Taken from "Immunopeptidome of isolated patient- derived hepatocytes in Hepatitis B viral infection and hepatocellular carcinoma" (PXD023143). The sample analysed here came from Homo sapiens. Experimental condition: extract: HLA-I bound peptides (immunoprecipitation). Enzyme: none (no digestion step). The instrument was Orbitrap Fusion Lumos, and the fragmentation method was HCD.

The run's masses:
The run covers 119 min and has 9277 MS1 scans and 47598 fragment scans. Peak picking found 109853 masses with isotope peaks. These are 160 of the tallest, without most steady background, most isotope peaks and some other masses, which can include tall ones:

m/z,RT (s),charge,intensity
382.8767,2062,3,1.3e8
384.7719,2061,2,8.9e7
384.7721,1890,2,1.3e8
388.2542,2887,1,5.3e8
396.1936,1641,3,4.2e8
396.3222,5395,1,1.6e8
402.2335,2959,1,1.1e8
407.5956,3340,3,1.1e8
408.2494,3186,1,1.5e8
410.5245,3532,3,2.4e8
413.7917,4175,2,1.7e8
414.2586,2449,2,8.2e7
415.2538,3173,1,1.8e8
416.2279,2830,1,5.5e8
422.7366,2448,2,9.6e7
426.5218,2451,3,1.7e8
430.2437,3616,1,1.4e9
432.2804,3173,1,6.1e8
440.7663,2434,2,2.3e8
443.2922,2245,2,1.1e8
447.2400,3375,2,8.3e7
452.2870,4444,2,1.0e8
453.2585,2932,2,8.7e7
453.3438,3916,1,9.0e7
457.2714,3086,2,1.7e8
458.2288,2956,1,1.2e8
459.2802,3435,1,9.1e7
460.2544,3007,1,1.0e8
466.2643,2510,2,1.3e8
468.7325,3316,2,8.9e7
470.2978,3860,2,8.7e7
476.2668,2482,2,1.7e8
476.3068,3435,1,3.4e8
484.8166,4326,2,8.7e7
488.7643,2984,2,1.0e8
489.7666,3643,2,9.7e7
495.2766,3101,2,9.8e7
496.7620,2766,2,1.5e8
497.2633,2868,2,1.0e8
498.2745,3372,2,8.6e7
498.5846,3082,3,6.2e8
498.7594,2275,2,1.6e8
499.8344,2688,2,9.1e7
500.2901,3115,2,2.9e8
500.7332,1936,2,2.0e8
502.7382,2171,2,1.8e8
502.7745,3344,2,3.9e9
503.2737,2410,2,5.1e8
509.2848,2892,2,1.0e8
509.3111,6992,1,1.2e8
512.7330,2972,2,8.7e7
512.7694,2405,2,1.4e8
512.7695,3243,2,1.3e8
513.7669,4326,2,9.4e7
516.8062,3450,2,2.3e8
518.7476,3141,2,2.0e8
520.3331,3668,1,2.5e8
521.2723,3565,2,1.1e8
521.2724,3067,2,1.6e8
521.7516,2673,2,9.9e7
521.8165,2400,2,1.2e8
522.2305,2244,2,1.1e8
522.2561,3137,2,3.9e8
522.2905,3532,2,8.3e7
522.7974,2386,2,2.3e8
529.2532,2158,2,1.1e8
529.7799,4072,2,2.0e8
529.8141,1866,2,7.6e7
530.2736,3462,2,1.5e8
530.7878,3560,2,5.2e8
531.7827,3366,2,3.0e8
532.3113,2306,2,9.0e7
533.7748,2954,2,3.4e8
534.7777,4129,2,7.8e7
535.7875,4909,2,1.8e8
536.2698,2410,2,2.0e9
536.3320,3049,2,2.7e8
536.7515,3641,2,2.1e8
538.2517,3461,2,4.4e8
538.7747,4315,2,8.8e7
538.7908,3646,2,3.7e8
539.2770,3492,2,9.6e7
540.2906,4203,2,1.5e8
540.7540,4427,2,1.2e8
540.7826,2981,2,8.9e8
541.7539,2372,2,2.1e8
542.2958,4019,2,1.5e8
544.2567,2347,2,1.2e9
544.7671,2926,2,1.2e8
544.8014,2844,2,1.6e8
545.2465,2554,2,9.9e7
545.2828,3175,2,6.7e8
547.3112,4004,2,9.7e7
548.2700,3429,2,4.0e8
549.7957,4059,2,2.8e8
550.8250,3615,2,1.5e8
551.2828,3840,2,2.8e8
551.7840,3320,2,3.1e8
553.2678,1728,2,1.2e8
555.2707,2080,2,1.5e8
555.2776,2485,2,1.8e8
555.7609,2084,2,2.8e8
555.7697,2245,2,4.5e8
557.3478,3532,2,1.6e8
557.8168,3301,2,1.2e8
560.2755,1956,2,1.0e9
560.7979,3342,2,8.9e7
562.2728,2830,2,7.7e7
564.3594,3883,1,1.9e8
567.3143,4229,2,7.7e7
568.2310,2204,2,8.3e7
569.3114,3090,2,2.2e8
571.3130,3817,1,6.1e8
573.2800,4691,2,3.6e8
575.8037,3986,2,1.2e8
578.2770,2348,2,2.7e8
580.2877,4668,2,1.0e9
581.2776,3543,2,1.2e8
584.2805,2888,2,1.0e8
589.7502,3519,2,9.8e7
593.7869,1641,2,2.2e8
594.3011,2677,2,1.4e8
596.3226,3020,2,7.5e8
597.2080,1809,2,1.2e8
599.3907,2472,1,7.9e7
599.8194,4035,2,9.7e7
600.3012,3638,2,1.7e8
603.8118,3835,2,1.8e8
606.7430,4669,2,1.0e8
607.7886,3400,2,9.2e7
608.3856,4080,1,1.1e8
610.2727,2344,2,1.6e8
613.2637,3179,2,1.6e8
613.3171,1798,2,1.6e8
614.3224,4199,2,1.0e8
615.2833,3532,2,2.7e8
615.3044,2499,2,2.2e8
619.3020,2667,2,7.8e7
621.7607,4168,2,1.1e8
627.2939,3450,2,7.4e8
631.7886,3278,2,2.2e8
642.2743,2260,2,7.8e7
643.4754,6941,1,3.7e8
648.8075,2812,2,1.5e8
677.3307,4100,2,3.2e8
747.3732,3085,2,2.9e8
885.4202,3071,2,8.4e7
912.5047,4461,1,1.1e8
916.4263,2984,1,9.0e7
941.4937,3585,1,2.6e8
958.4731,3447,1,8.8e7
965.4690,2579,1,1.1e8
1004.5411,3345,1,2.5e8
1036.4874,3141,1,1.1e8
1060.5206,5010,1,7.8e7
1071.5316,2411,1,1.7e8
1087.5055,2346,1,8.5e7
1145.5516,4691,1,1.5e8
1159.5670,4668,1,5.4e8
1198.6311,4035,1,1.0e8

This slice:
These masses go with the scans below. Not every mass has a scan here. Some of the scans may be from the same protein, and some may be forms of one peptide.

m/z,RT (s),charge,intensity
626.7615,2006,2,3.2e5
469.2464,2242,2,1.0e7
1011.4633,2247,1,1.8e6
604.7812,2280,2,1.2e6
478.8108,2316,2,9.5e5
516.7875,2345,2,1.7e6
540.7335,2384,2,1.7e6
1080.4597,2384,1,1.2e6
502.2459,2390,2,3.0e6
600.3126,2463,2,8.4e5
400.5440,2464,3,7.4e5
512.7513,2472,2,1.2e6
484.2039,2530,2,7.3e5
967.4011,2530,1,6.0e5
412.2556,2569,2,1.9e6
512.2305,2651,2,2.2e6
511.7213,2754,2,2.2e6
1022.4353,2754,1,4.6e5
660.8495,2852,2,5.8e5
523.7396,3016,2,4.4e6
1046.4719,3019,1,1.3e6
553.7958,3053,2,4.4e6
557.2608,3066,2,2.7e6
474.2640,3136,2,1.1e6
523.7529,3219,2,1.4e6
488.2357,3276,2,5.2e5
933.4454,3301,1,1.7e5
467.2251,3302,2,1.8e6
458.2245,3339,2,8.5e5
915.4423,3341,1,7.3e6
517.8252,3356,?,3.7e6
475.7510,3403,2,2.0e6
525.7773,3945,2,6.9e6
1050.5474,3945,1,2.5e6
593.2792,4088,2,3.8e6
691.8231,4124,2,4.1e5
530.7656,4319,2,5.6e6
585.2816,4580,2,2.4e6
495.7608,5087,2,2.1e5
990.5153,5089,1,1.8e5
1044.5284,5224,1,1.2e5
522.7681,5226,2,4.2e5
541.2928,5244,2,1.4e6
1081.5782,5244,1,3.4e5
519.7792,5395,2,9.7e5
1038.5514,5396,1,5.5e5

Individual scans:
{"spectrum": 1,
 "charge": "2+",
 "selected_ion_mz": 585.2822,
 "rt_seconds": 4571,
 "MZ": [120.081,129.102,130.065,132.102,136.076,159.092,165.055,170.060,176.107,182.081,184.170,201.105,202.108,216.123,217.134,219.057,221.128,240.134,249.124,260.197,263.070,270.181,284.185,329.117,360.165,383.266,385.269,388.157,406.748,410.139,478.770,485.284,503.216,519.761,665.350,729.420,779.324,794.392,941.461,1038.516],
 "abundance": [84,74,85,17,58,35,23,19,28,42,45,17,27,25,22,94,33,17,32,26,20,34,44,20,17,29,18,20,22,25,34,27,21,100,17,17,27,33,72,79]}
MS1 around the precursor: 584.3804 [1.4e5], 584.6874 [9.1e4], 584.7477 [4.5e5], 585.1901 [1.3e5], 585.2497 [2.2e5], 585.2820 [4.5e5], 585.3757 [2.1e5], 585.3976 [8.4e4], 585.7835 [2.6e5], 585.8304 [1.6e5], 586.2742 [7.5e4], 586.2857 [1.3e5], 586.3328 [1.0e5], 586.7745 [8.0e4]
Interpreted peaks: y1 = 132.102, y2 = 260.197, y5 = 665.350, y6 = 794.392, y7 = 941.461, y8 = 1038.516, y8 2+ = 519.761, a2 = 201.105, int PFEE = 503.216, int PFEEFE = 779.324, imm F = 120.081
Likeliest peptide: MPFEEFEKL - 0.99

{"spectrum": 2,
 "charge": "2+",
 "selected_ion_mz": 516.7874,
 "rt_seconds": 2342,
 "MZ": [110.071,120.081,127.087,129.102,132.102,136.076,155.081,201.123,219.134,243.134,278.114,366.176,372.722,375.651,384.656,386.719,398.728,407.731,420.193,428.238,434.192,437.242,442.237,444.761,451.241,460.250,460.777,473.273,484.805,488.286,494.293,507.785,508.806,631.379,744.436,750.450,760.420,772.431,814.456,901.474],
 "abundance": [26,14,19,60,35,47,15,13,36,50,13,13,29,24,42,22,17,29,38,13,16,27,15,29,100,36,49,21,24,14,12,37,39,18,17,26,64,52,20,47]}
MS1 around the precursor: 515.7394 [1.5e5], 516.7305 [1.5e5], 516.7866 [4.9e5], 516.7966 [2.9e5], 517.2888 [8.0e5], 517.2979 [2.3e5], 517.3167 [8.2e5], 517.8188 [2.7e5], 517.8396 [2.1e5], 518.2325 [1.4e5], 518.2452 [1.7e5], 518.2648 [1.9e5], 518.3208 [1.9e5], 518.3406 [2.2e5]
Interpreted peaks: y1 = 132.102, y5 = 631.379, y6 = 760.420, y7 2+ = 444.761, y8 2+ = 473.273, b7 = 772.431, b7 2+ = 386.719, b8 = 901.474, b8 2+ = 451.241, y2-H2O = 243.134, b8-H2O 2+ = 442.237, a7 = 744.436, parent-H2O 2+ = 507.785
Likeliest peptide: SGKERTLEL - 0.99

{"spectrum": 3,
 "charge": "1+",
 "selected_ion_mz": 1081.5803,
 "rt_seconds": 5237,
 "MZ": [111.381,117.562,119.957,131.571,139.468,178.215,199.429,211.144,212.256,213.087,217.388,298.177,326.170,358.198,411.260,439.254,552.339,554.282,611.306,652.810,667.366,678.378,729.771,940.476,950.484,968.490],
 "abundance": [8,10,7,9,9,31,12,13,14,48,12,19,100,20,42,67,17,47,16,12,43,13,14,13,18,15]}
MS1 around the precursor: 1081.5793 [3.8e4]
Interpreted peaks: y3 = 358.198, y9 = 968.490, b2 = 211.144, b3 = 326.170, b4 = 439.254, b5 = 552.339, b6 = 667.366, b9 = 950.484, a3 = 298.177, a4 = 411.260, int PD = 213.087, int PDILD = 554.282, int PDILDG = 611.306
Likeliest peptide: IPDILDGPEL - 0.99

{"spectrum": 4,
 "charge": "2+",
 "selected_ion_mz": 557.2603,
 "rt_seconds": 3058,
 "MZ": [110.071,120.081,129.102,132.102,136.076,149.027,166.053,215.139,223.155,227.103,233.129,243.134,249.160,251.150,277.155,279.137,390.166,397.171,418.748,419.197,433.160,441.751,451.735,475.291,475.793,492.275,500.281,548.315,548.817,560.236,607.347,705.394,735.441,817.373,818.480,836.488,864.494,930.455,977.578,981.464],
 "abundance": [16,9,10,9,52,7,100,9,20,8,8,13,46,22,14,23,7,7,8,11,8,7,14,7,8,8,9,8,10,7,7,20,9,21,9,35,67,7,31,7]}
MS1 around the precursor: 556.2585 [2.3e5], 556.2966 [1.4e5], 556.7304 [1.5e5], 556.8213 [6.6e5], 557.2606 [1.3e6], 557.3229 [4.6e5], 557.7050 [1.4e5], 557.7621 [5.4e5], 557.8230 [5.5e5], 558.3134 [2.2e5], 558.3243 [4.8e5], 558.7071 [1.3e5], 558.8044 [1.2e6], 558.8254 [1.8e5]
Interpreted peaks: y1 = 166.053, y2 = 279.137, b3 = 390.166, y2-CH4SO = 215.139, y4-H2O = 419.197, b5-H2O = 560.236, b8-H2O = 817.373, b9-H2O = 930.455, a2 = 233.129, imm Y = 136.076
Likeliest peptide: YPESTVGTLM[+15.9949] - 0.90

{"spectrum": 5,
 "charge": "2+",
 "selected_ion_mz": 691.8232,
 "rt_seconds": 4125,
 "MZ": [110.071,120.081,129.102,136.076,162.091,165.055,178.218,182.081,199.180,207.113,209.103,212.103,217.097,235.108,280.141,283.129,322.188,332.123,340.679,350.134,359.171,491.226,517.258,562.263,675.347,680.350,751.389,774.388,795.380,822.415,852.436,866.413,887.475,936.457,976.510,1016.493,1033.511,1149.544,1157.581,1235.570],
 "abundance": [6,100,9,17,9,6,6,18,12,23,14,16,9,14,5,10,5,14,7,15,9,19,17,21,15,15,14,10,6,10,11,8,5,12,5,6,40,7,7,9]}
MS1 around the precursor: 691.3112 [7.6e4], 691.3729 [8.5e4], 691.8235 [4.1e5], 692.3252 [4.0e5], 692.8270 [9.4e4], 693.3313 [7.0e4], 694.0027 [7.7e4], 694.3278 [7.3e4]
Interpreted peaks: y1 = 182.081, y2 = 283.129, y4 = 491.226, y5 = 562.263, y6 = 675.347, y7 = 822.415, y8 = 936.457, y9 = 1033.511, y9 2+ = 517.258, y11 = 1235.570, b2 = 235.108, b3 = 350.134, y9-NH3 = 1016.493, b2-H2O = 217.097, b3-H2O = 332.123, a2 = 207.113, int AH = 209.103, int PN = 212.103, int AHA = 280.141, int LAH = 322.188, int PNF = 359.171, int PNFLAH = 680.350, imm H = 110.071, imm F = 120.081, imm Y = 136.076
Likeliest peptide: FSDPNFLAHATY - 0.99

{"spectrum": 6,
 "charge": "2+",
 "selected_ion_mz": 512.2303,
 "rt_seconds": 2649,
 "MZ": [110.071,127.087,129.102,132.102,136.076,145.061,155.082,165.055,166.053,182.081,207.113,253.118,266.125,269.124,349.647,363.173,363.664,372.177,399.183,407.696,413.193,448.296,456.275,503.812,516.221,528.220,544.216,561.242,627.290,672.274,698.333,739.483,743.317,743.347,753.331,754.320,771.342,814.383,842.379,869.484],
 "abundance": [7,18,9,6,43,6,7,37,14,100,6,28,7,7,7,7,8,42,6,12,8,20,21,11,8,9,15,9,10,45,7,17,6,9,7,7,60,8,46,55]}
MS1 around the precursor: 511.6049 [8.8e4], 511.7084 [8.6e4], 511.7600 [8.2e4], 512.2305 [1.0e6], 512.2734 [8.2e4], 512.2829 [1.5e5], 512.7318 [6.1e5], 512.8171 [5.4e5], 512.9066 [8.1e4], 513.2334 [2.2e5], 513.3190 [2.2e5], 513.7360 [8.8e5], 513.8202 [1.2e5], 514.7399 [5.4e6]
Interpreted peaks: y1 = 182.081, y2 = 253.118, b2 = 145.061, b5 = 544.216, b6 = 672.274, b7 = 771.342, b8 = 842.379, b7-H2O = 753.331, b7-NH3 = 754.320, a5 = 516.221, a7 = 743.347, a8 = 814.383, int HQ = 266.125, int FHQ = 413.193, int DFHQ = 528.220, imm H = 110.071, imm Y = 136.076
Likeliest peptide: GSDFHQVAY - 0.99

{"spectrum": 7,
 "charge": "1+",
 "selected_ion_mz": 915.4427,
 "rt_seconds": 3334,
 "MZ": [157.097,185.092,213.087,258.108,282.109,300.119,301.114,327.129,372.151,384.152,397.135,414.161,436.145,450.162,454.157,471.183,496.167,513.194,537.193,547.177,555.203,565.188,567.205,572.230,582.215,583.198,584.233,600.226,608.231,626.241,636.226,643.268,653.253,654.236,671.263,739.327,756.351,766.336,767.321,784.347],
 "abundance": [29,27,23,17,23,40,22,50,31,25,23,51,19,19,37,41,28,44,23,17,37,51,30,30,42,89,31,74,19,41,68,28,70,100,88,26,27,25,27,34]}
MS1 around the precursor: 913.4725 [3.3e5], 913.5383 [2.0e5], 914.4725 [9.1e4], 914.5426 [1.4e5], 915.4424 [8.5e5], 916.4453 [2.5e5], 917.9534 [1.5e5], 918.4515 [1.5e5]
Interpreted peaks: b2 = 185.092, b3 = 300.119, b4 = 414.161, b5 = 471.183, b6 = 600.226, b7 = 671.263, b8 = 784.347, b4-NH3 = 397.135, b5-NH3 = 454.157, b6-H2O = 582.215, b6-NH3 = 583.198, b7-H2O = 653.253, b7-NH3 = 654.236, b8-H2O = 766.336, b8-NH3 = 767.321, a2 = 157.097, a6 = 572.230, a7 = 643.268, a8 = 756.351, int PD = 213.087, int GEA = 258.108, int NGE = 301.114, int PDN = 327.129, int NGEA = 372.151, int PDNG = 384.152, int PDNGE = 513.194, int PDNGEA = 584.233
Likeliest peptide: SPDNGEAIL - 0.99

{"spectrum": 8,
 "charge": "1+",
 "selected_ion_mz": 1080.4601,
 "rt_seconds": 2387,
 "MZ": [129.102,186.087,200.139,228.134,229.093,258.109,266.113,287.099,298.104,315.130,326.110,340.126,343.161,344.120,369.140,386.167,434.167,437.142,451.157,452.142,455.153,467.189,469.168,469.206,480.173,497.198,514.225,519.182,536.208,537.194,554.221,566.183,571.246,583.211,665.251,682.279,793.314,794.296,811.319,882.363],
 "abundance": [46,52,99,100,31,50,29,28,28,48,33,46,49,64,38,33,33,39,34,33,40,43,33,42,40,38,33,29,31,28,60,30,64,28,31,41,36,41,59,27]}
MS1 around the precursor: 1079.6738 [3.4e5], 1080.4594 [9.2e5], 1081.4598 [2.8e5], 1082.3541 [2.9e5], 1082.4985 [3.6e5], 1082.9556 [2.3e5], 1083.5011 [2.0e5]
Interpreted peaks: b2 = 228.134, b3 = 343.161, b5 = 514.225, b6 = 571.246, b5-NH3 = 497.198, b6-NH3 = 554.221, b7-NH3 = 682.279, b8-NH3 = 811.319, b9-NH3 = 882.363, a2 = 200.139, int GNG = 229.093, int DGN = 287.099, int GQE = 315.130, int DGNG = 344.120, int GQEA = 386.167
Likeliest peptide: NLDGNGQEAY - 0.90

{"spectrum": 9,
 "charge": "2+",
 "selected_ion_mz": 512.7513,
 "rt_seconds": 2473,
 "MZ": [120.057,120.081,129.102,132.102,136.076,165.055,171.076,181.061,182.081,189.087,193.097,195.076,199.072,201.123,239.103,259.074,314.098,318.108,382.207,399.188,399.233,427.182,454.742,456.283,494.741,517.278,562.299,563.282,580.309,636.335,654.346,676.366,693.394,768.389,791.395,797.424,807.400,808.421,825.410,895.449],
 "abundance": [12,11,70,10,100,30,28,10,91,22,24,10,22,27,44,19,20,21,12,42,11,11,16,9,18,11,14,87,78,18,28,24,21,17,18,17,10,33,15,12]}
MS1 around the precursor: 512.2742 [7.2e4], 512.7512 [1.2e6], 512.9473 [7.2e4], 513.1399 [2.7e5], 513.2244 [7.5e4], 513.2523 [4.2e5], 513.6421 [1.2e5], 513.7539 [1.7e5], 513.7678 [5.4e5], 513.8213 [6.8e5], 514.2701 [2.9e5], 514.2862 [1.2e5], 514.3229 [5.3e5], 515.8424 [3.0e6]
Interpreted peaks: y1 = 182.081, y2 = 239.103, y5 = 580.309, y6 = 693.394, y7 = 808.421, y8 = 895.449, y5-NH3 = 563.282, y6-NH3 = 676.366, y7-NH3 = 791.395, b2-H2O = 199.072, b3-H2O = 314.098, b4-H2O = 427.182, b6-H2O = 654.346, b7-H2O = 768.389, b8-H2O = 825.410, a2 = 189.087, int KVNG = 399.233, int DIKV = 456.283, imm Y = 136.076
Likeliest peptide: ESDIKVNGY - 0.99

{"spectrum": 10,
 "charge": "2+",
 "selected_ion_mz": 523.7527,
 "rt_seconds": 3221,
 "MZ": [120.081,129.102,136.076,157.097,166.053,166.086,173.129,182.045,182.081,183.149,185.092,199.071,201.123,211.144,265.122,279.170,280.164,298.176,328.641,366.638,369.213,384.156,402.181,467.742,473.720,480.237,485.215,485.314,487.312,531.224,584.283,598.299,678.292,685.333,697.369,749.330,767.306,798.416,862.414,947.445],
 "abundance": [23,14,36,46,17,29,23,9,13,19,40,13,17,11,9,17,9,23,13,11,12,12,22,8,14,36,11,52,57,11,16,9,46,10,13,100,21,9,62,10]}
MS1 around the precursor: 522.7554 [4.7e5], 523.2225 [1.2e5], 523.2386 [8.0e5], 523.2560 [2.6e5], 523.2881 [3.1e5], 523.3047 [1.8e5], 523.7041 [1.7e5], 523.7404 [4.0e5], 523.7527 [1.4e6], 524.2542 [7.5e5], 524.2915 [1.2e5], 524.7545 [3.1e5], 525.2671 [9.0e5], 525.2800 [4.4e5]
Interpreted peaks: y1 = 166.053, y2 = 265.122, y3 = 402.181, y4 = 531.224, y5 = 678.292, y6 = 749.330, y7 = 862.414, y8 2+ = 480.237, b2 = 185.092, b3 = 298.176, b4 = 369.213, y2-CH4SO = 201.123, y6-CH4SO = 685.333, y7-CH4SO = 798.416, b3-H2O = 280.164, a2 = 157.097, int PL-CO = 183.149, int PL = 211.144, int AFEH = 485.215, imm F = 120.081
Likeliest peptide: SPLAFEHVM[+15.9949] - 0.99

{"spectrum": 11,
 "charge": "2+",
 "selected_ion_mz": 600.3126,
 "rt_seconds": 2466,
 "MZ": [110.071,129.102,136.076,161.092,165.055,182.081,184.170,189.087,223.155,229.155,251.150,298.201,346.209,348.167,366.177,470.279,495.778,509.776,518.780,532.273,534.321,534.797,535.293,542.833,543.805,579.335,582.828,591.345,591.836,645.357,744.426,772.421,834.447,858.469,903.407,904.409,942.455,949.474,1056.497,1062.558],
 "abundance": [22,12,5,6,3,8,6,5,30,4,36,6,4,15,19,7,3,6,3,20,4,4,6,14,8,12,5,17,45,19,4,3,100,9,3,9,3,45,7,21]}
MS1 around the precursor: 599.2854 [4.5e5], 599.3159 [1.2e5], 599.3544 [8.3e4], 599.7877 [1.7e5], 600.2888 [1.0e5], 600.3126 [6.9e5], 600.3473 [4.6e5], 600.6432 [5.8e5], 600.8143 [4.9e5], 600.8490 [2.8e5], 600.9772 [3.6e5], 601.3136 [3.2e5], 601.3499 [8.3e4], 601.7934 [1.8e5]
Interpreted peaks: y1 = 182.081, y7 = 834.447, y8 = 949.474, y9 = 1062.558, b2 = 251.150, b3 = 366.177, b9 2+ = 509.776, b3-H2O = 348.167, a2 = 223.155, imm H = 110.071, imm Y = 136.076
Likeliest peptide: HLDPSQRALY - 0.90

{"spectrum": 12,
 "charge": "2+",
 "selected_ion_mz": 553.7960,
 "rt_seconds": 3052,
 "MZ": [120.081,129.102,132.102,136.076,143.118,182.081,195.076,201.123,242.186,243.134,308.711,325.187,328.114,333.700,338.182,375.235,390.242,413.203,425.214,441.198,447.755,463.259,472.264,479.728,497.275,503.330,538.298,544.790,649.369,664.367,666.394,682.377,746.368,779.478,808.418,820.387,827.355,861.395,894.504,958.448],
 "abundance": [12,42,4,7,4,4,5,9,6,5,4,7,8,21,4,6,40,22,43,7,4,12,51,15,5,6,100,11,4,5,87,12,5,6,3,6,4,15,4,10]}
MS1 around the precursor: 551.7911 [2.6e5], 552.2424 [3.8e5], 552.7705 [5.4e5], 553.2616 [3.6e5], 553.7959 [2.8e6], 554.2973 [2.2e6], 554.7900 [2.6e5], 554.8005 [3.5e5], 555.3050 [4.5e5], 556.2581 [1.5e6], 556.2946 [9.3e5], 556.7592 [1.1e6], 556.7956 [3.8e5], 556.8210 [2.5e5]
Interpreted peaks: y1 = 182.081, y2 = 338.182, y3 = 425.214, y4 = 538.298, y5 = 666.394, y5 2+ = 333.700, y6 = 779.478, y6 2+ = 390.242, y7 = 894.504, y7 2+ = 447.755, b3 = 328.114, b4 = 441.198, b6 = 682.377, b8 2+ = 463.259, y5-NH3 = 649.369, y5-NH3 2+ = 325.187, b2-H2O = 195.076, b6-H2O = 664.367, a4 = 413.203, parent-H2O 2+ = 544.790, int LS = 201.123, int IK = 242.186, imm Y = 136.076
Likeliest peptide: [-17.0265]-QTDIKLSRY - 0.99

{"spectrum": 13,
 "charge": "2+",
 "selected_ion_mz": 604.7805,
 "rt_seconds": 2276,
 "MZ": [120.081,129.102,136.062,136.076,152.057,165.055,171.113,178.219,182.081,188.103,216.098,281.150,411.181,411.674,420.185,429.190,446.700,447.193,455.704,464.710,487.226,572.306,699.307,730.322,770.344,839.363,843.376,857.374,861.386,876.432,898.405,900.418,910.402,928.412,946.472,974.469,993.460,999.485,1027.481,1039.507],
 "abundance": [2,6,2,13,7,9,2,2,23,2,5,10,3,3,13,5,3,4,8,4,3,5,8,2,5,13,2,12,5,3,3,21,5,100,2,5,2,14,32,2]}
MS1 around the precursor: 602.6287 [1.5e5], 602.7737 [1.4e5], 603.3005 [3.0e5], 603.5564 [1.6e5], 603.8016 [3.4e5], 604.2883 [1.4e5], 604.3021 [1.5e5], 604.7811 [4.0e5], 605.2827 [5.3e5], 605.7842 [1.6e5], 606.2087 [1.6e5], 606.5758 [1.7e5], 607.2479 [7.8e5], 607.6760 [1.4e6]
Interpreted peaks: y1 = 182.081, y2 = 281.150, y9 = 993.460, b2 = 216.098, b4 = 487.226, b6 = 699.307, b7 = 770.344, b8 = 857.374, b8 2+ = 429.190, b9 = 928.412, b9 2+ = 464.710, b10 = 1027.481, b8-H2O = 839.363, b8-H2O 2+ = 420.185, b9-H2O = 910.402, b9-H2O 2+ = 455.704, a2 = 188.103, a9 = 900.418, a10 = 999.485, int AV = 171.113, imm Y = 136.076
Likeliest peptide: NTDRPDASAVY - 0.99

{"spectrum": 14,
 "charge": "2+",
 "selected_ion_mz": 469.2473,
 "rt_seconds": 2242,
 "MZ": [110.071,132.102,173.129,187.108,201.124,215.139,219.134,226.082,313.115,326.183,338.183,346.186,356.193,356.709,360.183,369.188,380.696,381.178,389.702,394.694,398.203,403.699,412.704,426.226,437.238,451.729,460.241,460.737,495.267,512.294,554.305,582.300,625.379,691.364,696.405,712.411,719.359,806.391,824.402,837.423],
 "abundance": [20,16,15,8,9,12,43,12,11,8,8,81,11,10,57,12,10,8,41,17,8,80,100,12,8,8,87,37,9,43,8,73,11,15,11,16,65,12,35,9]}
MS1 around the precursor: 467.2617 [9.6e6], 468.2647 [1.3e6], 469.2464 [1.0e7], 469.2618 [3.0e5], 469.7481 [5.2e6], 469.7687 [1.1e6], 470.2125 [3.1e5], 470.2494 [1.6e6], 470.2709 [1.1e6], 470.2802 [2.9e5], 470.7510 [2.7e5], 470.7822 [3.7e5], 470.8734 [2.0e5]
Interpreted peaks: y1 = 132.102, y2 = 219.134, y3 = 356.193, y4 = 512.294, y5 = 625.379, y6 = 712.411, y6 2+ = 356.709, b2 = 226.082, b3 = 313.115, b5 = 582.300, b6 = 719.359, b6 2+ = 360.183, b7 = 806.391, b7 2+ = 403.699, y2-H2O = 201.124, y3-H2O = 338.183, y4-NH3 = 495.267, b7-H2O 2+ = 394.694, a5 = 554.305, a6 = 691.364, parent-H2O 2+ = 460.241, parent-NH3 2+ = 460.737, imm H = 110.071
Likeliest peptide: [-17.0265]-QNSIRHSL - 0.99

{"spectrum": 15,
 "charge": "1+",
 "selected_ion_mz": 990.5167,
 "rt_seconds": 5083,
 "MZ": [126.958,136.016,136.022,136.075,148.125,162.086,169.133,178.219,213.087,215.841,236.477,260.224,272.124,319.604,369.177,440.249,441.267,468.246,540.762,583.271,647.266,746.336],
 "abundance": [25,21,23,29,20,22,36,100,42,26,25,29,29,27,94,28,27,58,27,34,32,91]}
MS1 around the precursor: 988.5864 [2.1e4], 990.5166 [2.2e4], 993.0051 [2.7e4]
Interpreted peaks: b2 = 213.087, b4 = 369.177, b5 = 468.246, b6 = 583.271, b7 = 746.336, a5 = 440.249, int GVD = 272.124, imm Y = 136.075
Likeliest peptide: DPVGVDYIL - 0.99

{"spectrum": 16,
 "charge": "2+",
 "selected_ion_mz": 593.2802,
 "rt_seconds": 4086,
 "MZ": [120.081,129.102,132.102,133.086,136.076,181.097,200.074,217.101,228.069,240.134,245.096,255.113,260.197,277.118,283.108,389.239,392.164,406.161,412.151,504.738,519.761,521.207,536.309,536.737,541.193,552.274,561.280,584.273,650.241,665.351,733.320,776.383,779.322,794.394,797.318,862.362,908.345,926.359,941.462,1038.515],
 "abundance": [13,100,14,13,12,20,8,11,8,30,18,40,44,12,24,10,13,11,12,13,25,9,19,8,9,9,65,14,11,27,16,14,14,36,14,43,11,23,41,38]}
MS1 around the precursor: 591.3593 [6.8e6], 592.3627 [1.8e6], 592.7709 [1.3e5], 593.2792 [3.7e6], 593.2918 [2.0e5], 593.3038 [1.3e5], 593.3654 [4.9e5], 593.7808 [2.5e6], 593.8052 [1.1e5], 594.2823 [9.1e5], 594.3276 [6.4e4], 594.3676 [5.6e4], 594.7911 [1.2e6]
Against scan 1, this peptide measures about 16.00 Da heavier. Recurring here: that scan's y1, y2, y5, y6, y7, y8 and y8 2+.
Interpreted peaks: y1 = 132.102, y2 = 260.197, y3 = 389.239, y4 = 536.309, y5 = 665.351, y6 = 794.394, y7 = 941.462, y8 = 1038.515, y8 2+ = 519.761, b2 = 245.096, b3 = 392.164, b4 = 521.207, b6 = 797.318, b7 = 926.359, y6-H2O = 776.383, b2-CH4SO = 181.097, b6-CH4SO = 733.320, b7-CH4SO = 862.362, b7-H2O = 908.345, a2 = 217.101, parent-CH4SO 2+ = 561.280, parent-H2O 2+ = 584.273, int FE = 277.118, int FEE = 406.161, int PFEEFE = 779.322, imm F = 120.081
Likeliest peptide: M[+15.9949]PFEEFEKL - 0.99

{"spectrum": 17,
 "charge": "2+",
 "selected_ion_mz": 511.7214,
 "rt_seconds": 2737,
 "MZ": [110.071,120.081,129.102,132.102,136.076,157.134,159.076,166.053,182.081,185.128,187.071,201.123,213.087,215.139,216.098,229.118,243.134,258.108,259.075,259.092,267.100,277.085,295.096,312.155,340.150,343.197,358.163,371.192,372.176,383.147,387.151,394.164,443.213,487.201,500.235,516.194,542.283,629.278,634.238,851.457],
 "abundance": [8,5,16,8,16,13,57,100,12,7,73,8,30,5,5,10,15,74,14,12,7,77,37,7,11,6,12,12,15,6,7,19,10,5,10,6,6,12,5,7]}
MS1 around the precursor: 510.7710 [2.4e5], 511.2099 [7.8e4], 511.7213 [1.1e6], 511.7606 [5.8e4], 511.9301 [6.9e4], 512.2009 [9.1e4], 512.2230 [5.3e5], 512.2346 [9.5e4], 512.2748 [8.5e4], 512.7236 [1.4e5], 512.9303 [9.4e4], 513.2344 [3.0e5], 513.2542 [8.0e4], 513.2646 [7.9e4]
Interpreted peaks: y1 = 166.053, y2 = 295.096, y3 = 394.164, b2 = 187.071, b3 = 258.108, b4 = 371.192, b5 = 500.235, b6 = 629.278, y2-H2O = 277.085, y5-H2O = 634.238, a2 = 159.076, a4 = 343.197, int AI-CO = 157.134, int AI = 185.128, int EV-CO = 201.123, int IE-CO = 215.139, int EV = 229.118, int IE = 243.134, int EE = 259.092, int EEV-H2O = 340.150, int EEV = 358.163, int IEE = 372.176, int AIEE = 443.213, int EEVE = 487.201
Likeliest peptide: DAAIEEVEM[+15.9949] - 0.99

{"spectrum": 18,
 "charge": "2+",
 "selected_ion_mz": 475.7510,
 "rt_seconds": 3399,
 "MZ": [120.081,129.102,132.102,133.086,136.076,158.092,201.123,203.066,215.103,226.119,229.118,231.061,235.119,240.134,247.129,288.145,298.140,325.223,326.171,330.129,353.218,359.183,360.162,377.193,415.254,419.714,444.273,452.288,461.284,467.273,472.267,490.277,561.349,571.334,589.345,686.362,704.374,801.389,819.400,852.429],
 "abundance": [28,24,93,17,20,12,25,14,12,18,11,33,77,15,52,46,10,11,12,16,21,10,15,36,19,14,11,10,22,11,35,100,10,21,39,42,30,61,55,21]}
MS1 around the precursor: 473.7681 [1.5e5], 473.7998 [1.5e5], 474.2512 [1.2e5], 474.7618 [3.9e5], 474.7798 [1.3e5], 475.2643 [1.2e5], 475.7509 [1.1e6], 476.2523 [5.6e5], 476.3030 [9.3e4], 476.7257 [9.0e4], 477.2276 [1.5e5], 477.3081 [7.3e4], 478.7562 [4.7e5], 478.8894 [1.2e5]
Interpreted peaks: y1 = 132.102, y2 = 247.129, b2 = 235.119, b4 = 377.193, b5 = 490.277, b6 = 589.345, b7 = 704.374, b8 = 819.400, y2-H2O = 229.118, b3-H2O = 288.145, b4-H2O = 359.183, b5-H2O = 472.267, b6-H2O = 571.334, b7-H2O = 686.362, b8-H2O = 801.389, a6 = 561.349, int DD-CO = 203.066, int VD = 215.103, int DD = 231.061, int PAA = 240.134, int VDD = 330.129, int PAAI = 353.218, int PAAIV = 452.288
Likeliest peptide: HPAAIVDDL - 0.99

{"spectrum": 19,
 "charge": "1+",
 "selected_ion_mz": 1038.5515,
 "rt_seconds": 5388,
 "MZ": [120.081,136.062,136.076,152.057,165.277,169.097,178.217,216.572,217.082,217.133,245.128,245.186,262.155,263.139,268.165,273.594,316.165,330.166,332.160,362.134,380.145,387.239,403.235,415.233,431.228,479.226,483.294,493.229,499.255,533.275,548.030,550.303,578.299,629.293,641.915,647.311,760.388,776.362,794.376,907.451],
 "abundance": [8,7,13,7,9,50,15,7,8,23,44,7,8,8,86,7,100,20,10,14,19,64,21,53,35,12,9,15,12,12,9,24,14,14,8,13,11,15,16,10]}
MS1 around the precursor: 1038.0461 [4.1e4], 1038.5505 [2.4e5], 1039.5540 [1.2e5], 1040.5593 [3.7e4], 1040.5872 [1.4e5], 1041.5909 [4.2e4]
Interpreted peaks: y2 = 245.186, b2 = 245.128, b3 = 316.165, b4 = 415.233, b5 = 578.299, b7 = 794.376, b8 = 907.451, b7-H2O = 776.362, a2 = 217.133, a4 = 387.239, a5 = 550.303, int PAV = 268.165, int SEL = 330.166, int YSE-H2O = 362.134, int YSE = 380.145, int PAVY = 431.228, int YSEL = 493.229, imm F = 120.081, imm Y = 136.076
Likeliest peptide: FPAVYSELL - 0.99

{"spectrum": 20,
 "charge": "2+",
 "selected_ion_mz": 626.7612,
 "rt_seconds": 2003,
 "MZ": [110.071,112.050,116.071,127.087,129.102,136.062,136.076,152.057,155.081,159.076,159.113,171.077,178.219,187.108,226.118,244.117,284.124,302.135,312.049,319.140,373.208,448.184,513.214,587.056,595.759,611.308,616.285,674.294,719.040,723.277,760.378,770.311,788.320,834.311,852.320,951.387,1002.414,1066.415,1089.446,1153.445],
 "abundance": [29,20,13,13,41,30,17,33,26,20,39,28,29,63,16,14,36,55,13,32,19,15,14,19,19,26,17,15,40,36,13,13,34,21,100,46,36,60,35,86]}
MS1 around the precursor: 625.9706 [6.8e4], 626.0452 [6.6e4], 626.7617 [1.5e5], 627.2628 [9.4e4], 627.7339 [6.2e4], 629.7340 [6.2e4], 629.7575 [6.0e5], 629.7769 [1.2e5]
Interpreted peaks: y2 = 319.140, y3 = 448.184, y5 = 723.277, y6 = 852.320, y7 = 951.387, y8 = 1066.415, y9 = 1153.445, b2 = 187.108, b3 = 302.135, y6-H2O = 834.311, y8-CH4SO = 1002.414, y9-CH4SO = 1089.446, b3-H2O = 284.124, b7-NH3 = 788.320, a2 = 159.113, imm H = 110.071, imm Y = 136.076
Likeliest peptide: VSDVEM[+15.9949]QEHY - 0.99

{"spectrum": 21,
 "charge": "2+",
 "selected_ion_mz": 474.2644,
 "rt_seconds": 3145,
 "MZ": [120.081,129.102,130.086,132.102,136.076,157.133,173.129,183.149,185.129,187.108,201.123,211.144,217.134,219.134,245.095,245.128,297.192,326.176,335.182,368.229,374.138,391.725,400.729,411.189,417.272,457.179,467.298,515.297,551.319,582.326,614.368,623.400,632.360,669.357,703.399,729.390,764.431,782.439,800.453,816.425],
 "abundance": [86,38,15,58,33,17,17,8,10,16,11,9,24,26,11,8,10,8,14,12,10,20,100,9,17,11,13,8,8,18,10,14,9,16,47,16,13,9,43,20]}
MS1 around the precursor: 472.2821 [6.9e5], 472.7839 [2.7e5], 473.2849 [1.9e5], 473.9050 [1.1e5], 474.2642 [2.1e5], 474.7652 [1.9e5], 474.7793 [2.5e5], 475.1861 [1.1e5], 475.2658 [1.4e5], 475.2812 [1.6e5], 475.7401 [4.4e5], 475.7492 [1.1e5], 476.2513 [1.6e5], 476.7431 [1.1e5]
Interpreted peaks: y1 = 132.102, y2 = 219.134, y6 = 632.360, y7 = 703.399, y8 = 800.453, y8 2+ = 400.729, b2 = 245.128, b5 = 515.297, b6 = 614.368, b7 = 729.390, b8 = 816.425, y2-H2O = 201.123, y8-H2O = 782.439, y8-H2O 2+ = 391.725, a2 = 217.134, int PAK = 297.192, int PAKA = 368.229, int PAKAV = 467.298, int PAKAVD = 582.326, imm F = 120.081
Likeliest peptide: FPAKAVDSL - 0.99

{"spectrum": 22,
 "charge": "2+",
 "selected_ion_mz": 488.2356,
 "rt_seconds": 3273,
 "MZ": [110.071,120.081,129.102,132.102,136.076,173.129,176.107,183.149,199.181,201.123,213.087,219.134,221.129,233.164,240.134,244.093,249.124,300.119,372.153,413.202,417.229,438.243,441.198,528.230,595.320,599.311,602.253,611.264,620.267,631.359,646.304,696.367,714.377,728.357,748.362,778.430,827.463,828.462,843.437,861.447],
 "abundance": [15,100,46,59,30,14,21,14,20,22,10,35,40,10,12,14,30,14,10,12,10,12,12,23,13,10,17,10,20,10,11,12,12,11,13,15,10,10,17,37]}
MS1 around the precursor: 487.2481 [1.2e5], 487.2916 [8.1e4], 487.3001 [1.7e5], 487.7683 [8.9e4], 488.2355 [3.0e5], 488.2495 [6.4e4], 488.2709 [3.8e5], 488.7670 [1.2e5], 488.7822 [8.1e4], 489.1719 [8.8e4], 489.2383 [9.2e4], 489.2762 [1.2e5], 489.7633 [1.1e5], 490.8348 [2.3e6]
Interpreted peaks: y1 = 132.102, y2 = 219.134, b3 = 300.119, b4 = 413.202, b5 = 528.230, y2-H2O = 201.123, b6-H2O = 611.264, int PDLD = 441.198
Likeliest peptide: SPDLDTQSL - 0.95

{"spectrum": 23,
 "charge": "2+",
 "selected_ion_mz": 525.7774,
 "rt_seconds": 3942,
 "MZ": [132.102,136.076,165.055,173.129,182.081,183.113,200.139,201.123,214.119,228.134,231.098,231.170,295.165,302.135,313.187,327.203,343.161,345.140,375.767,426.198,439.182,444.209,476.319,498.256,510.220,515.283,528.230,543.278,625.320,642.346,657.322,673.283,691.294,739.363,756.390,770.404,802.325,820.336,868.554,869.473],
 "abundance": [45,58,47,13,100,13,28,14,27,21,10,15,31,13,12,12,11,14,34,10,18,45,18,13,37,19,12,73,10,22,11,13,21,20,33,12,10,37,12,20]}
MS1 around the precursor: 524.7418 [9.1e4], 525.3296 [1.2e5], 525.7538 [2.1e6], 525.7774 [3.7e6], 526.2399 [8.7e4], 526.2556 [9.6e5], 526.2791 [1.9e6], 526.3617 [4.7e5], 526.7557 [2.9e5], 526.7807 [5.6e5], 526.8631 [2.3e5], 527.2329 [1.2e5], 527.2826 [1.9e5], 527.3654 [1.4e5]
Interpreted peaks: y1 = 182.081, y2 = 295.165, b2 = 201.123, b4 = 444.209, b5 = 543.278, b6 = 642.346, b7 = 756.390, b8 = 869.473, b2-H2O = 183.113, b4-H2O = 426.198, b6-NH3 = 625.320, b7-NH3 = 739.363, a2 = 173.129, a5 = 515.283, int NL-CO = 200.139, int NV = 214.119, int NL = 228.134, int TE = 231.098, int NVV = 313.187, int VNL = 327.203, int ENV = 343.161, int TEN = 345.140, imm Y = 136.076
Likeliest peptide: VTENVVNLY - 0.99

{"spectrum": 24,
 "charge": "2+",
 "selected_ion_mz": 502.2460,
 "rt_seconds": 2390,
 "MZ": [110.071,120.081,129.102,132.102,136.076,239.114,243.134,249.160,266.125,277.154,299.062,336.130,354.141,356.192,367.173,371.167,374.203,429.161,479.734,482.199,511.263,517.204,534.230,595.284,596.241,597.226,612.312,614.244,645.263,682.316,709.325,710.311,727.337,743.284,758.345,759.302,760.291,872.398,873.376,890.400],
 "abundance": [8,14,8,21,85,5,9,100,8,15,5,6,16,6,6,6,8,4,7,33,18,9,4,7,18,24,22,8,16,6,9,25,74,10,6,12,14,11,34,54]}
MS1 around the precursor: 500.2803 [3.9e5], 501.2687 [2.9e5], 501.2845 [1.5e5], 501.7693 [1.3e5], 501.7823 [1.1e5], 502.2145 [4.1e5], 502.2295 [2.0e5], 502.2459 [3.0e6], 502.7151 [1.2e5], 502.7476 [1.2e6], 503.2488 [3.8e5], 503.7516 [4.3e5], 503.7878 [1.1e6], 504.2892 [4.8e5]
Interpreted peaks: y1 = 132.102, y3 = 374.203, y4 = 511.263, y5 = 612.312, y6 = 727.337, y7 = 890.400, b2 = 277.154, b6 = 758.345, b7 = 872.398, y3-H2O = 356.192, y5-NH3 = 595.284, y6-H2O = 709.325, y6-NH3 = 710.311, y7-NH3 = 873.376, b6-NH3 2+ = 371.167, a2 = 249.160, int TH = 239.114, int HQ = 266.125, int DTH-H2O = 336.130, int DTH = 354.141, int THQ = 367.173, int DTHQ = 482.199, int YDTH = 517.204, imm H = 110.071, imm Y = 136.076
Likeliest peptide: LYDTHQNL - 0.99

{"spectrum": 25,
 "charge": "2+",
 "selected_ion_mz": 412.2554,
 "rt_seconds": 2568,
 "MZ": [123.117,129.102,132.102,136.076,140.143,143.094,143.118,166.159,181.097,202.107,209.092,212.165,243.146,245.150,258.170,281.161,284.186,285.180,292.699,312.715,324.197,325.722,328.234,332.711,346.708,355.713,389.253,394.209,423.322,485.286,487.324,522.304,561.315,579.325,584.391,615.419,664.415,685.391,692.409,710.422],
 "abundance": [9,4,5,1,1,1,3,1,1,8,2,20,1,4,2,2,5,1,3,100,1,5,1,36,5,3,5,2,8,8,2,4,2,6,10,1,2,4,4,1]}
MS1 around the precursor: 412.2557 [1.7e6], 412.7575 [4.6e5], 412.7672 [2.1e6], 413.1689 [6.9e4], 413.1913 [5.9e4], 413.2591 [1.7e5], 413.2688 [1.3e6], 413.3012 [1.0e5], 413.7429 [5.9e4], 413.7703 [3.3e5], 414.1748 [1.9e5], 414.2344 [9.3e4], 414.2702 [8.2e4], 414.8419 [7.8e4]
Interpreted peaks: y1 = 132.102, y5 = 487.324, y6 = 615.419, b2 = 209.092, b4 = 394.209, b5 = 522.304, b6 = 579.325, b7 = 692.409, b7 2+ = 346.708, b6-H2O = 561.315, b6-H2O 2+ = 281.161, a2 = 181.097, a7 = 664.415
Likeliest peptide: [-17.0265]-QPKGKGIL - 0.90

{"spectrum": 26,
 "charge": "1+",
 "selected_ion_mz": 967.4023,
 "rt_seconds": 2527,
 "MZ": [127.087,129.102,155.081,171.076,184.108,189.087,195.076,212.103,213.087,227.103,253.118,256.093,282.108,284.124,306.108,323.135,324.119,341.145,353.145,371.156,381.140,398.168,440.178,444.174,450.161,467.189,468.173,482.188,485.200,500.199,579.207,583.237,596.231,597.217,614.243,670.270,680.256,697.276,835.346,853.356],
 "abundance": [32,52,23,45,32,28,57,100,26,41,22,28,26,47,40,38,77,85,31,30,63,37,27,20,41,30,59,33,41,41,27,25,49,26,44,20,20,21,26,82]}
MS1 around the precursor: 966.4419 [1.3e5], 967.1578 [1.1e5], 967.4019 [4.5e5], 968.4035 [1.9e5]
Interpreted peaks: y2 = 253.118, y8 = 853.356, b2 = 212.103, b3 = 341.145, b4 = 398.168, b5 = 485.200, b6 = 614.243, y8-H2O = 835.346, b4-NH3 = 381.140, b5-H2O = 467.189, b5-NH3 = 468.173, b6-H2O = 596.231, b6-NH3 = 597.217, b7-H2O = 697.276, a2 = 184.108, int TS-H2O = 171.076, int TS = 189.087, int PE = 227.103, int PEG = 284.124, int PEGS = 371.156, int PEGSE = 500.199
Likeliest peptide: NPEGSETSF - 0.99

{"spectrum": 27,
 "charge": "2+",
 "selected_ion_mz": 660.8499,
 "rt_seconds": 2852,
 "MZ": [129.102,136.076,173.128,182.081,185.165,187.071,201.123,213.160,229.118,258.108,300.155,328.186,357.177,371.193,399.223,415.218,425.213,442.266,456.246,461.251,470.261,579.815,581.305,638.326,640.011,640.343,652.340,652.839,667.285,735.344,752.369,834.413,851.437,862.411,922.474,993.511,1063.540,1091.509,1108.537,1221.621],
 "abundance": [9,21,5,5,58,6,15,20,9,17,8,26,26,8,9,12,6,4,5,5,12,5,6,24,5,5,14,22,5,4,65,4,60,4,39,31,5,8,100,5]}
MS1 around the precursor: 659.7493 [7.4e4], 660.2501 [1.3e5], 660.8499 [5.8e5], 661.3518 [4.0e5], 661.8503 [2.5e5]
Interpreted peaks: y1 = 182.081, y3 = 425.213, y5 = 581.305, y6 = 638.326, y7 = 752.369, y8 = 851.437, y9 = 922.474, y10 = 993.511, y11 = 1108.537, y12 = 1221.621, b2 = 213.160, b3 = 328.186, b4 = 399.223, b5 = 470.261, y7-NH3 = 735.344, y8-NH3 = 834.413, y11-NH3 = 1091.509, a2 = 185.165, a5 = 442.266, parent-NH3 2+ = 652.340, int DA = 187.071, int ID-CO = 201.123, int ID = 229.118, int DAA = 258.108, int IDA = 300.155, int DAAV = 357.177, int IDAA = 371.193, imm Y = 136.076, parent-NH3 2+ 13C = 652.839
Likeliest peptide: VIDAAVNGGVSRY - 0.99

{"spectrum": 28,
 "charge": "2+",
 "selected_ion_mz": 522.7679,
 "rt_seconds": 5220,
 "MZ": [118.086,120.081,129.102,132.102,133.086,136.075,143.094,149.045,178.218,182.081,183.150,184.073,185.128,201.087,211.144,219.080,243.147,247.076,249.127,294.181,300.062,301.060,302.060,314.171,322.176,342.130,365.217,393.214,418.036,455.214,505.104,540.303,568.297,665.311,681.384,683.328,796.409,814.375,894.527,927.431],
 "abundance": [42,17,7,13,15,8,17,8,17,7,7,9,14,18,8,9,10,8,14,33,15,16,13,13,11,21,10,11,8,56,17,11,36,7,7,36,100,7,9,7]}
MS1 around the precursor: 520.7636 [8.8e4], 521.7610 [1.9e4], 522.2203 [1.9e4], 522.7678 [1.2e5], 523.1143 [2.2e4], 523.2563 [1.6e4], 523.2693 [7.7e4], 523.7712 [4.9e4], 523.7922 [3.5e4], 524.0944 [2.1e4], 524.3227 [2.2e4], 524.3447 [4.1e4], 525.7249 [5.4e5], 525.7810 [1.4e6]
Interpreted peaks: y1 = 118.086, y2 = 249.127, b2 = 211.144, b4 = 455.214, b5 = 568.297, b6 = 681.384, b7 = 796.409, a2 = 183.150, a5 = 540.303, int DM-CO = 219.080, int DM = 247.076, int PDE = 342.130, int PDEIID = 683.328
Likeliest peptide: IPDEIIDMV - 0.99

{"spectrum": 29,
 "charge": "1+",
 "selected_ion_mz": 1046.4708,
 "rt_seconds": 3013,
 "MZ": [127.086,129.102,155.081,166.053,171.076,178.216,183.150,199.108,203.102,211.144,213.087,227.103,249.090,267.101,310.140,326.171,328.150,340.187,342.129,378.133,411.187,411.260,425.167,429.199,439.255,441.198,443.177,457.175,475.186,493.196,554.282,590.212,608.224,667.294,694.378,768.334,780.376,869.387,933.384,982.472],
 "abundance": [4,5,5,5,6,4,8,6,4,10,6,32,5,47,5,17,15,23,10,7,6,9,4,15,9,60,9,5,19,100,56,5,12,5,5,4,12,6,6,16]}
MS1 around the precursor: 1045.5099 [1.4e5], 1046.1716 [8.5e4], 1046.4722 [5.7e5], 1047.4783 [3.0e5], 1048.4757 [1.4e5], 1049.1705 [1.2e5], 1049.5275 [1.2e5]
Interpreted peaks: y1 = 166.053, y2 = 267.101, y4 = 493.196, y5 = 608.224, y8 = 933.384, b2 = 211.144, b3 = 340.187, b4 = 439.255, b5 = 554.282, b7 = 780.376, y2-CH4SO = 203.102, y2-H2O = 249.090, y3-H2O = 378.133, y4-CH4SO = 429.199, y4-H2O = 475.186, y5-H2O = 590.212, y8-CH4SO = 869.387, a2 = 183.150, a4 = 411.260, parent-CH4SO = 982.472, int PE-CO = 199.108, int DP = 213.087, int PE = 227.103, int PET-H2O = 310.140, int PEV = 326.171, int PET = 328.150, int DPE = 342.129, int PEVD = 441.198, int DPET = 443.177, int PEVDPE = 667.294
Likeliest peptide: LPEVDPETM[+15.9949] - 0.99

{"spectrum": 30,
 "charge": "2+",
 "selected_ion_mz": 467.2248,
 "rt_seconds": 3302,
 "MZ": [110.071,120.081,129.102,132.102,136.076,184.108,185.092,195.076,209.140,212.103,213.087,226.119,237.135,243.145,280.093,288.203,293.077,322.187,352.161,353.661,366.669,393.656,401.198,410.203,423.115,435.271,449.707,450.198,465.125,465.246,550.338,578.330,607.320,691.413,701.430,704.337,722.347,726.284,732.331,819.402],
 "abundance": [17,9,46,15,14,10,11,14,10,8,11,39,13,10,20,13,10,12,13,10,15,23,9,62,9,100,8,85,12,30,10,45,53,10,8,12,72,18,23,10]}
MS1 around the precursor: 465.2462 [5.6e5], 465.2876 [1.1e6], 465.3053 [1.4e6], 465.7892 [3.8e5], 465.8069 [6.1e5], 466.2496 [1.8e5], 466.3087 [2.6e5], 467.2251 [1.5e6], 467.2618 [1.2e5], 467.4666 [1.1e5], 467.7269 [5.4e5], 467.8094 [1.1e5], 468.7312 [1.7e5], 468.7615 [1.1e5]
Interpreted peaks: y1 = 132.102, y2 = 288.203, y3 = 435.271, y5 = 607.320, y6 = 722.347, y7 = 819.402, y7 2+ = 410.203, b2 = 212.103, y6-H2O = 704.337, y7-H2O 2+ = 401.198, b2-NH3 = 195.076, a2 = 184.108, int PD-CO = 185.092, int PD = 213.087, imm F = 120.081
Likeliest peptide: NPDGDFRL - 0.99

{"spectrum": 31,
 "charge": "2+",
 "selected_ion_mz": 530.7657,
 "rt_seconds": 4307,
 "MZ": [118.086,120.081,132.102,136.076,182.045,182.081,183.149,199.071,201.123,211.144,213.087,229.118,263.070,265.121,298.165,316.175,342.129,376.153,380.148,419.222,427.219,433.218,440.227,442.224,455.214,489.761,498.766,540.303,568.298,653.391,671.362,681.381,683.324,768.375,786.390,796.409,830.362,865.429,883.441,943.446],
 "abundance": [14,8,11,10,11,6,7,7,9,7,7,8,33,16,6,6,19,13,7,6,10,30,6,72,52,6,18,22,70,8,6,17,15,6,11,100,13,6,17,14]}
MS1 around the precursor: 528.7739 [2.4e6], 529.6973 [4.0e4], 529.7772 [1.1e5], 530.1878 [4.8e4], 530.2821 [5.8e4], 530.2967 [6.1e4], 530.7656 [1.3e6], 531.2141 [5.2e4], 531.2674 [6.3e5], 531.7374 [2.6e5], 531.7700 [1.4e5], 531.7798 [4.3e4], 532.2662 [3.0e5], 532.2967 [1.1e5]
Compared with scan 28, the neutral mass is about 16.00 Da heavier. Recurring here: that scan's b2, b4, b5, b6, b7 and y1. Shifted by that mass: scan 28's y2 to 265.121.
Interpreted peaks: y1 = 118.086, y2 = 265.121, y3 = 380.148, b2 = 211.144, b4 = 455.214, b5 = 568.298, b6 = 681.381, b7 = 796.409, b8 = 943.446, y2-CH4SO = 201.123, y6-CH4SO = 671.362, y7-CH4SO = 786.390, y8-CH4SO = 883.441, a2 = 183.149, a4 = 427.219, a5 = 540.303, a6 = 653.391, parent-CH4SO 2+ = 498.766, int PD = 213.087, int ID = 229.118, int DM[+15.9949] = 263.070, int PDE = 342.129, int IDM[+15.9949] = 376.153, int PDEIID = 683.324
Likeliest peptide: IPDEIIDM[+15.9949]V - 0.99

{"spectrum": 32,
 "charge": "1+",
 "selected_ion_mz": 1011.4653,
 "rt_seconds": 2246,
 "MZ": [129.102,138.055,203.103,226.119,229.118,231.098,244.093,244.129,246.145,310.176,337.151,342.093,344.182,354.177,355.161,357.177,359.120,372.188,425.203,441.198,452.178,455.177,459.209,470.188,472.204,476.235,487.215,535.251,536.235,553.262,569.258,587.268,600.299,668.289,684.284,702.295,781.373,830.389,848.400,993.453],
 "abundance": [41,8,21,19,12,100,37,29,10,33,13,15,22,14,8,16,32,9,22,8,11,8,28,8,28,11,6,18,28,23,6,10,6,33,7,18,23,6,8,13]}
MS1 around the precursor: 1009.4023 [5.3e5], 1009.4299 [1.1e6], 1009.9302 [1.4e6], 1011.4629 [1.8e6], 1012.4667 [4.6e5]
Interpreted peaks: y2 = 310.176, y3 = 425.203, y4 = 553.262, y5 = 668.289, y6 = 781.373, b2 = 231.098, b3 = 344.182, b4 = 459.209, b5 = 587.268, b6 = 702.295, b7 = 830.389, y4-H2O = 535.251, y4-NH3 = 536.235, b4-H2O = 441.198, b5-H2O = 569.258, b6-H2O = 684.284, a2 = 203.103, parent-H2O = 993.453, int ID = 229.118, int DQ = 244.093, int DK = 244.129, int IDQ = 357.177, int DQD = 359.120, int QDK = 372.188, int IDQD = 472.204, int DQDK = 487.215
Likeliest peptide: TEIDQDKY - 0.99

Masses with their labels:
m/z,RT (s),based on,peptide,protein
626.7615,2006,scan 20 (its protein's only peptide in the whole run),VSDVEM[+15.9949]QEHY,U2AF1 (rests on one peptide)
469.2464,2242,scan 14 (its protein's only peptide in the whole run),[-17.0265]-QNSIRHSL,FOXA1 (or a close relative) (rests on one peptide)
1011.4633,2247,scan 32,TEIDQDKY,FLNA
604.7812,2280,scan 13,NTDRPDASAVY,PLCG2
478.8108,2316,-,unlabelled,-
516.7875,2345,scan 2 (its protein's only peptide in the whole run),SGKERTLEL,FGD4 (rests on one peptide)
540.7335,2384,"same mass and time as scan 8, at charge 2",NLDGNGQEAY,DAPK1
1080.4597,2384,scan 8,NLDGNGQEAY,DAPK1
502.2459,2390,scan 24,LYDTHQNL,PLCG2
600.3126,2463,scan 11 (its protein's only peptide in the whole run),HLDPSQRALY,ZNF33A (or a close relative) (rests on one peptide)
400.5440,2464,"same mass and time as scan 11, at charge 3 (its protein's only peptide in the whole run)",HLDPSQRALY,ZNF33A (or a close relative) (rests on one peptide)
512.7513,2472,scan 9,ESDIKVNGY,SORL1
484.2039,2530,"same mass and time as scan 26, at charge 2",NPEGSETSF,MTMR4
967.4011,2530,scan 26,NPEGSETSF,MTMR4
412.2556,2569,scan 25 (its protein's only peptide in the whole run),[-17.0265]-QPKGKGIL,GPX4 (rests on one peptide)
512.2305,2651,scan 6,GSDFHQVAY,BLTP1
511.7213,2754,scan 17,DAAIEEVEM[+15.9949],YLPM1
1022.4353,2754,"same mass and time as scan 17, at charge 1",DAAIEEVEM[+15.9949],YLPM1
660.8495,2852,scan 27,VIDAAVNGGVSRY,DOCK4
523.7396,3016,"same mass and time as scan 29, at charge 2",LPEVDPETM[+15.9949],DPYD
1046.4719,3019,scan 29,LPEVDPETM[+15.9949],DPYD
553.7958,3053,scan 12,[-17.0265]-QTDIKLSRY,BLTP1
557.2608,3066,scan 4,YPESTVGTLM[+15.9949],DAPK1
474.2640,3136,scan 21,FPAKAVDSL,KMO
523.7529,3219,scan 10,SPLAFEHVM[+15.9949],SORL1
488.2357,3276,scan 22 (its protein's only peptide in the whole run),SPDLDTQSL,ABLIM2 (rests on one peptide)
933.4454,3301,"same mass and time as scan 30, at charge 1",NPDGDFRL,SORL1
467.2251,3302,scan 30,NPDGDFRL,SORL1
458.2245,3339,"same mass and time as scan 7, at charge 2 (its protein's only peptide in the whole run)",SPDNGEAIL,ZNF746 (rests on one peptide)
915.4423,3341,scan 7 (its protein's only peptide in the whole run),SPDNGEAIL,ZNF746 (rests on one peptide)
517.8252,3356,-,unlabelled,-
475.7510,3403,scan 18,HPAAIVDDL,BLTP1
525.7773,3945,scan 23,VTENVVNLY,ITGB3
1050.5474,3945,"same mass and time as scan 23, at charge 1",VTENVVNLY,ITGB3
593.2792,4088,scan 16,M[+15.9949]PFEEFEKL,KMO
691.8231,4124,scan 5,FSDPNFLAHATY,PLCG2
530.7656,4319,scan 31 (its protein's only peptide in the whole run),IPDEIIDM[+15.9949]V,LSM4 (rests on one peptide)
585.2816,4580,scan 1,MPFEEFEKL,KMO
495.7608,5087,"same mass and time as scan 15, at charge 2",DPVGVDYIL,BLTP1
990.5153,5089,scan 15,DPVGVDYIL,BLTP1
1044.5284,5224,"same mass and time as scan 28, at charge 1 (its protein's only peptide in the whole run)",IPDEIIDMV,LSM4 (rests on one peptide)
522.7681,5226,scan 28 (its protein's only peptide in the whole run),IPDEIIDMV,LSM4 (rests on one peptide)
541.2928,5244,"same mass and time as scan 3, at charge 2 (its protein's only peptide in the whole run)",IPDILDGPEL,IFI35 (rests on one peptide)
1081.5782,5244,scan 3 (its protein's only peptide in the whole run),IPDILDGPEL,IFI35 (rests on one peptide)
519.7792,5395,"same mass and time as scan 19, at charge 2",FPAVYSELL,DOCK4
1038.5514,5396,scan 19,FPAVYSELL,DOCK4

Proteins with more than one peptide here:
- Scans 1, 16 and 21: 2 peptides of Kynurenine 3-monooxygenase (KMO, O15229). These scans cover residues 239-247 and 469-477 of its 486 residues.
- Scans 4 and 8: 2 peptides of Death-associated protein kinase 1 (DAPK1, P53355). These scans cover residues 1368-1377 and 1402-1411 of its 1430 residues.
- Scans 5, 13 and 24: 3 peptides of 1-phosphatidylinositol 4,5-bisphosphate phosphodiesterase gamma-2 (PLCG2, P16885). These scans cover residues 232-242, 1142-1153 and 1216-1223 of its 1265 residues.
- Scans 6, 12, 15 and 18: 4 peptides of Bridge-like lipid transfer protein family member 1 (BLTP1, Q2LD37). These scans cover residues 1652-1660, 2589-2597, 3230-3238 and 4944-4952 of its 5005 residues.
- Scans 9, 10 and 30: 3 peptides of Sortilin-related receptor (SORL1, Q92673). These scans cover residues 860-867, 1770-1778 and 1829-1837 of its 2214 residues.
- Scans 19 and 27: 2 peptides of Dedicator of cytokinesis protein 4 (DOCK4, Q8N1I0). These scans cover residues 767-775 and 1508-1520 of its 1966 residues.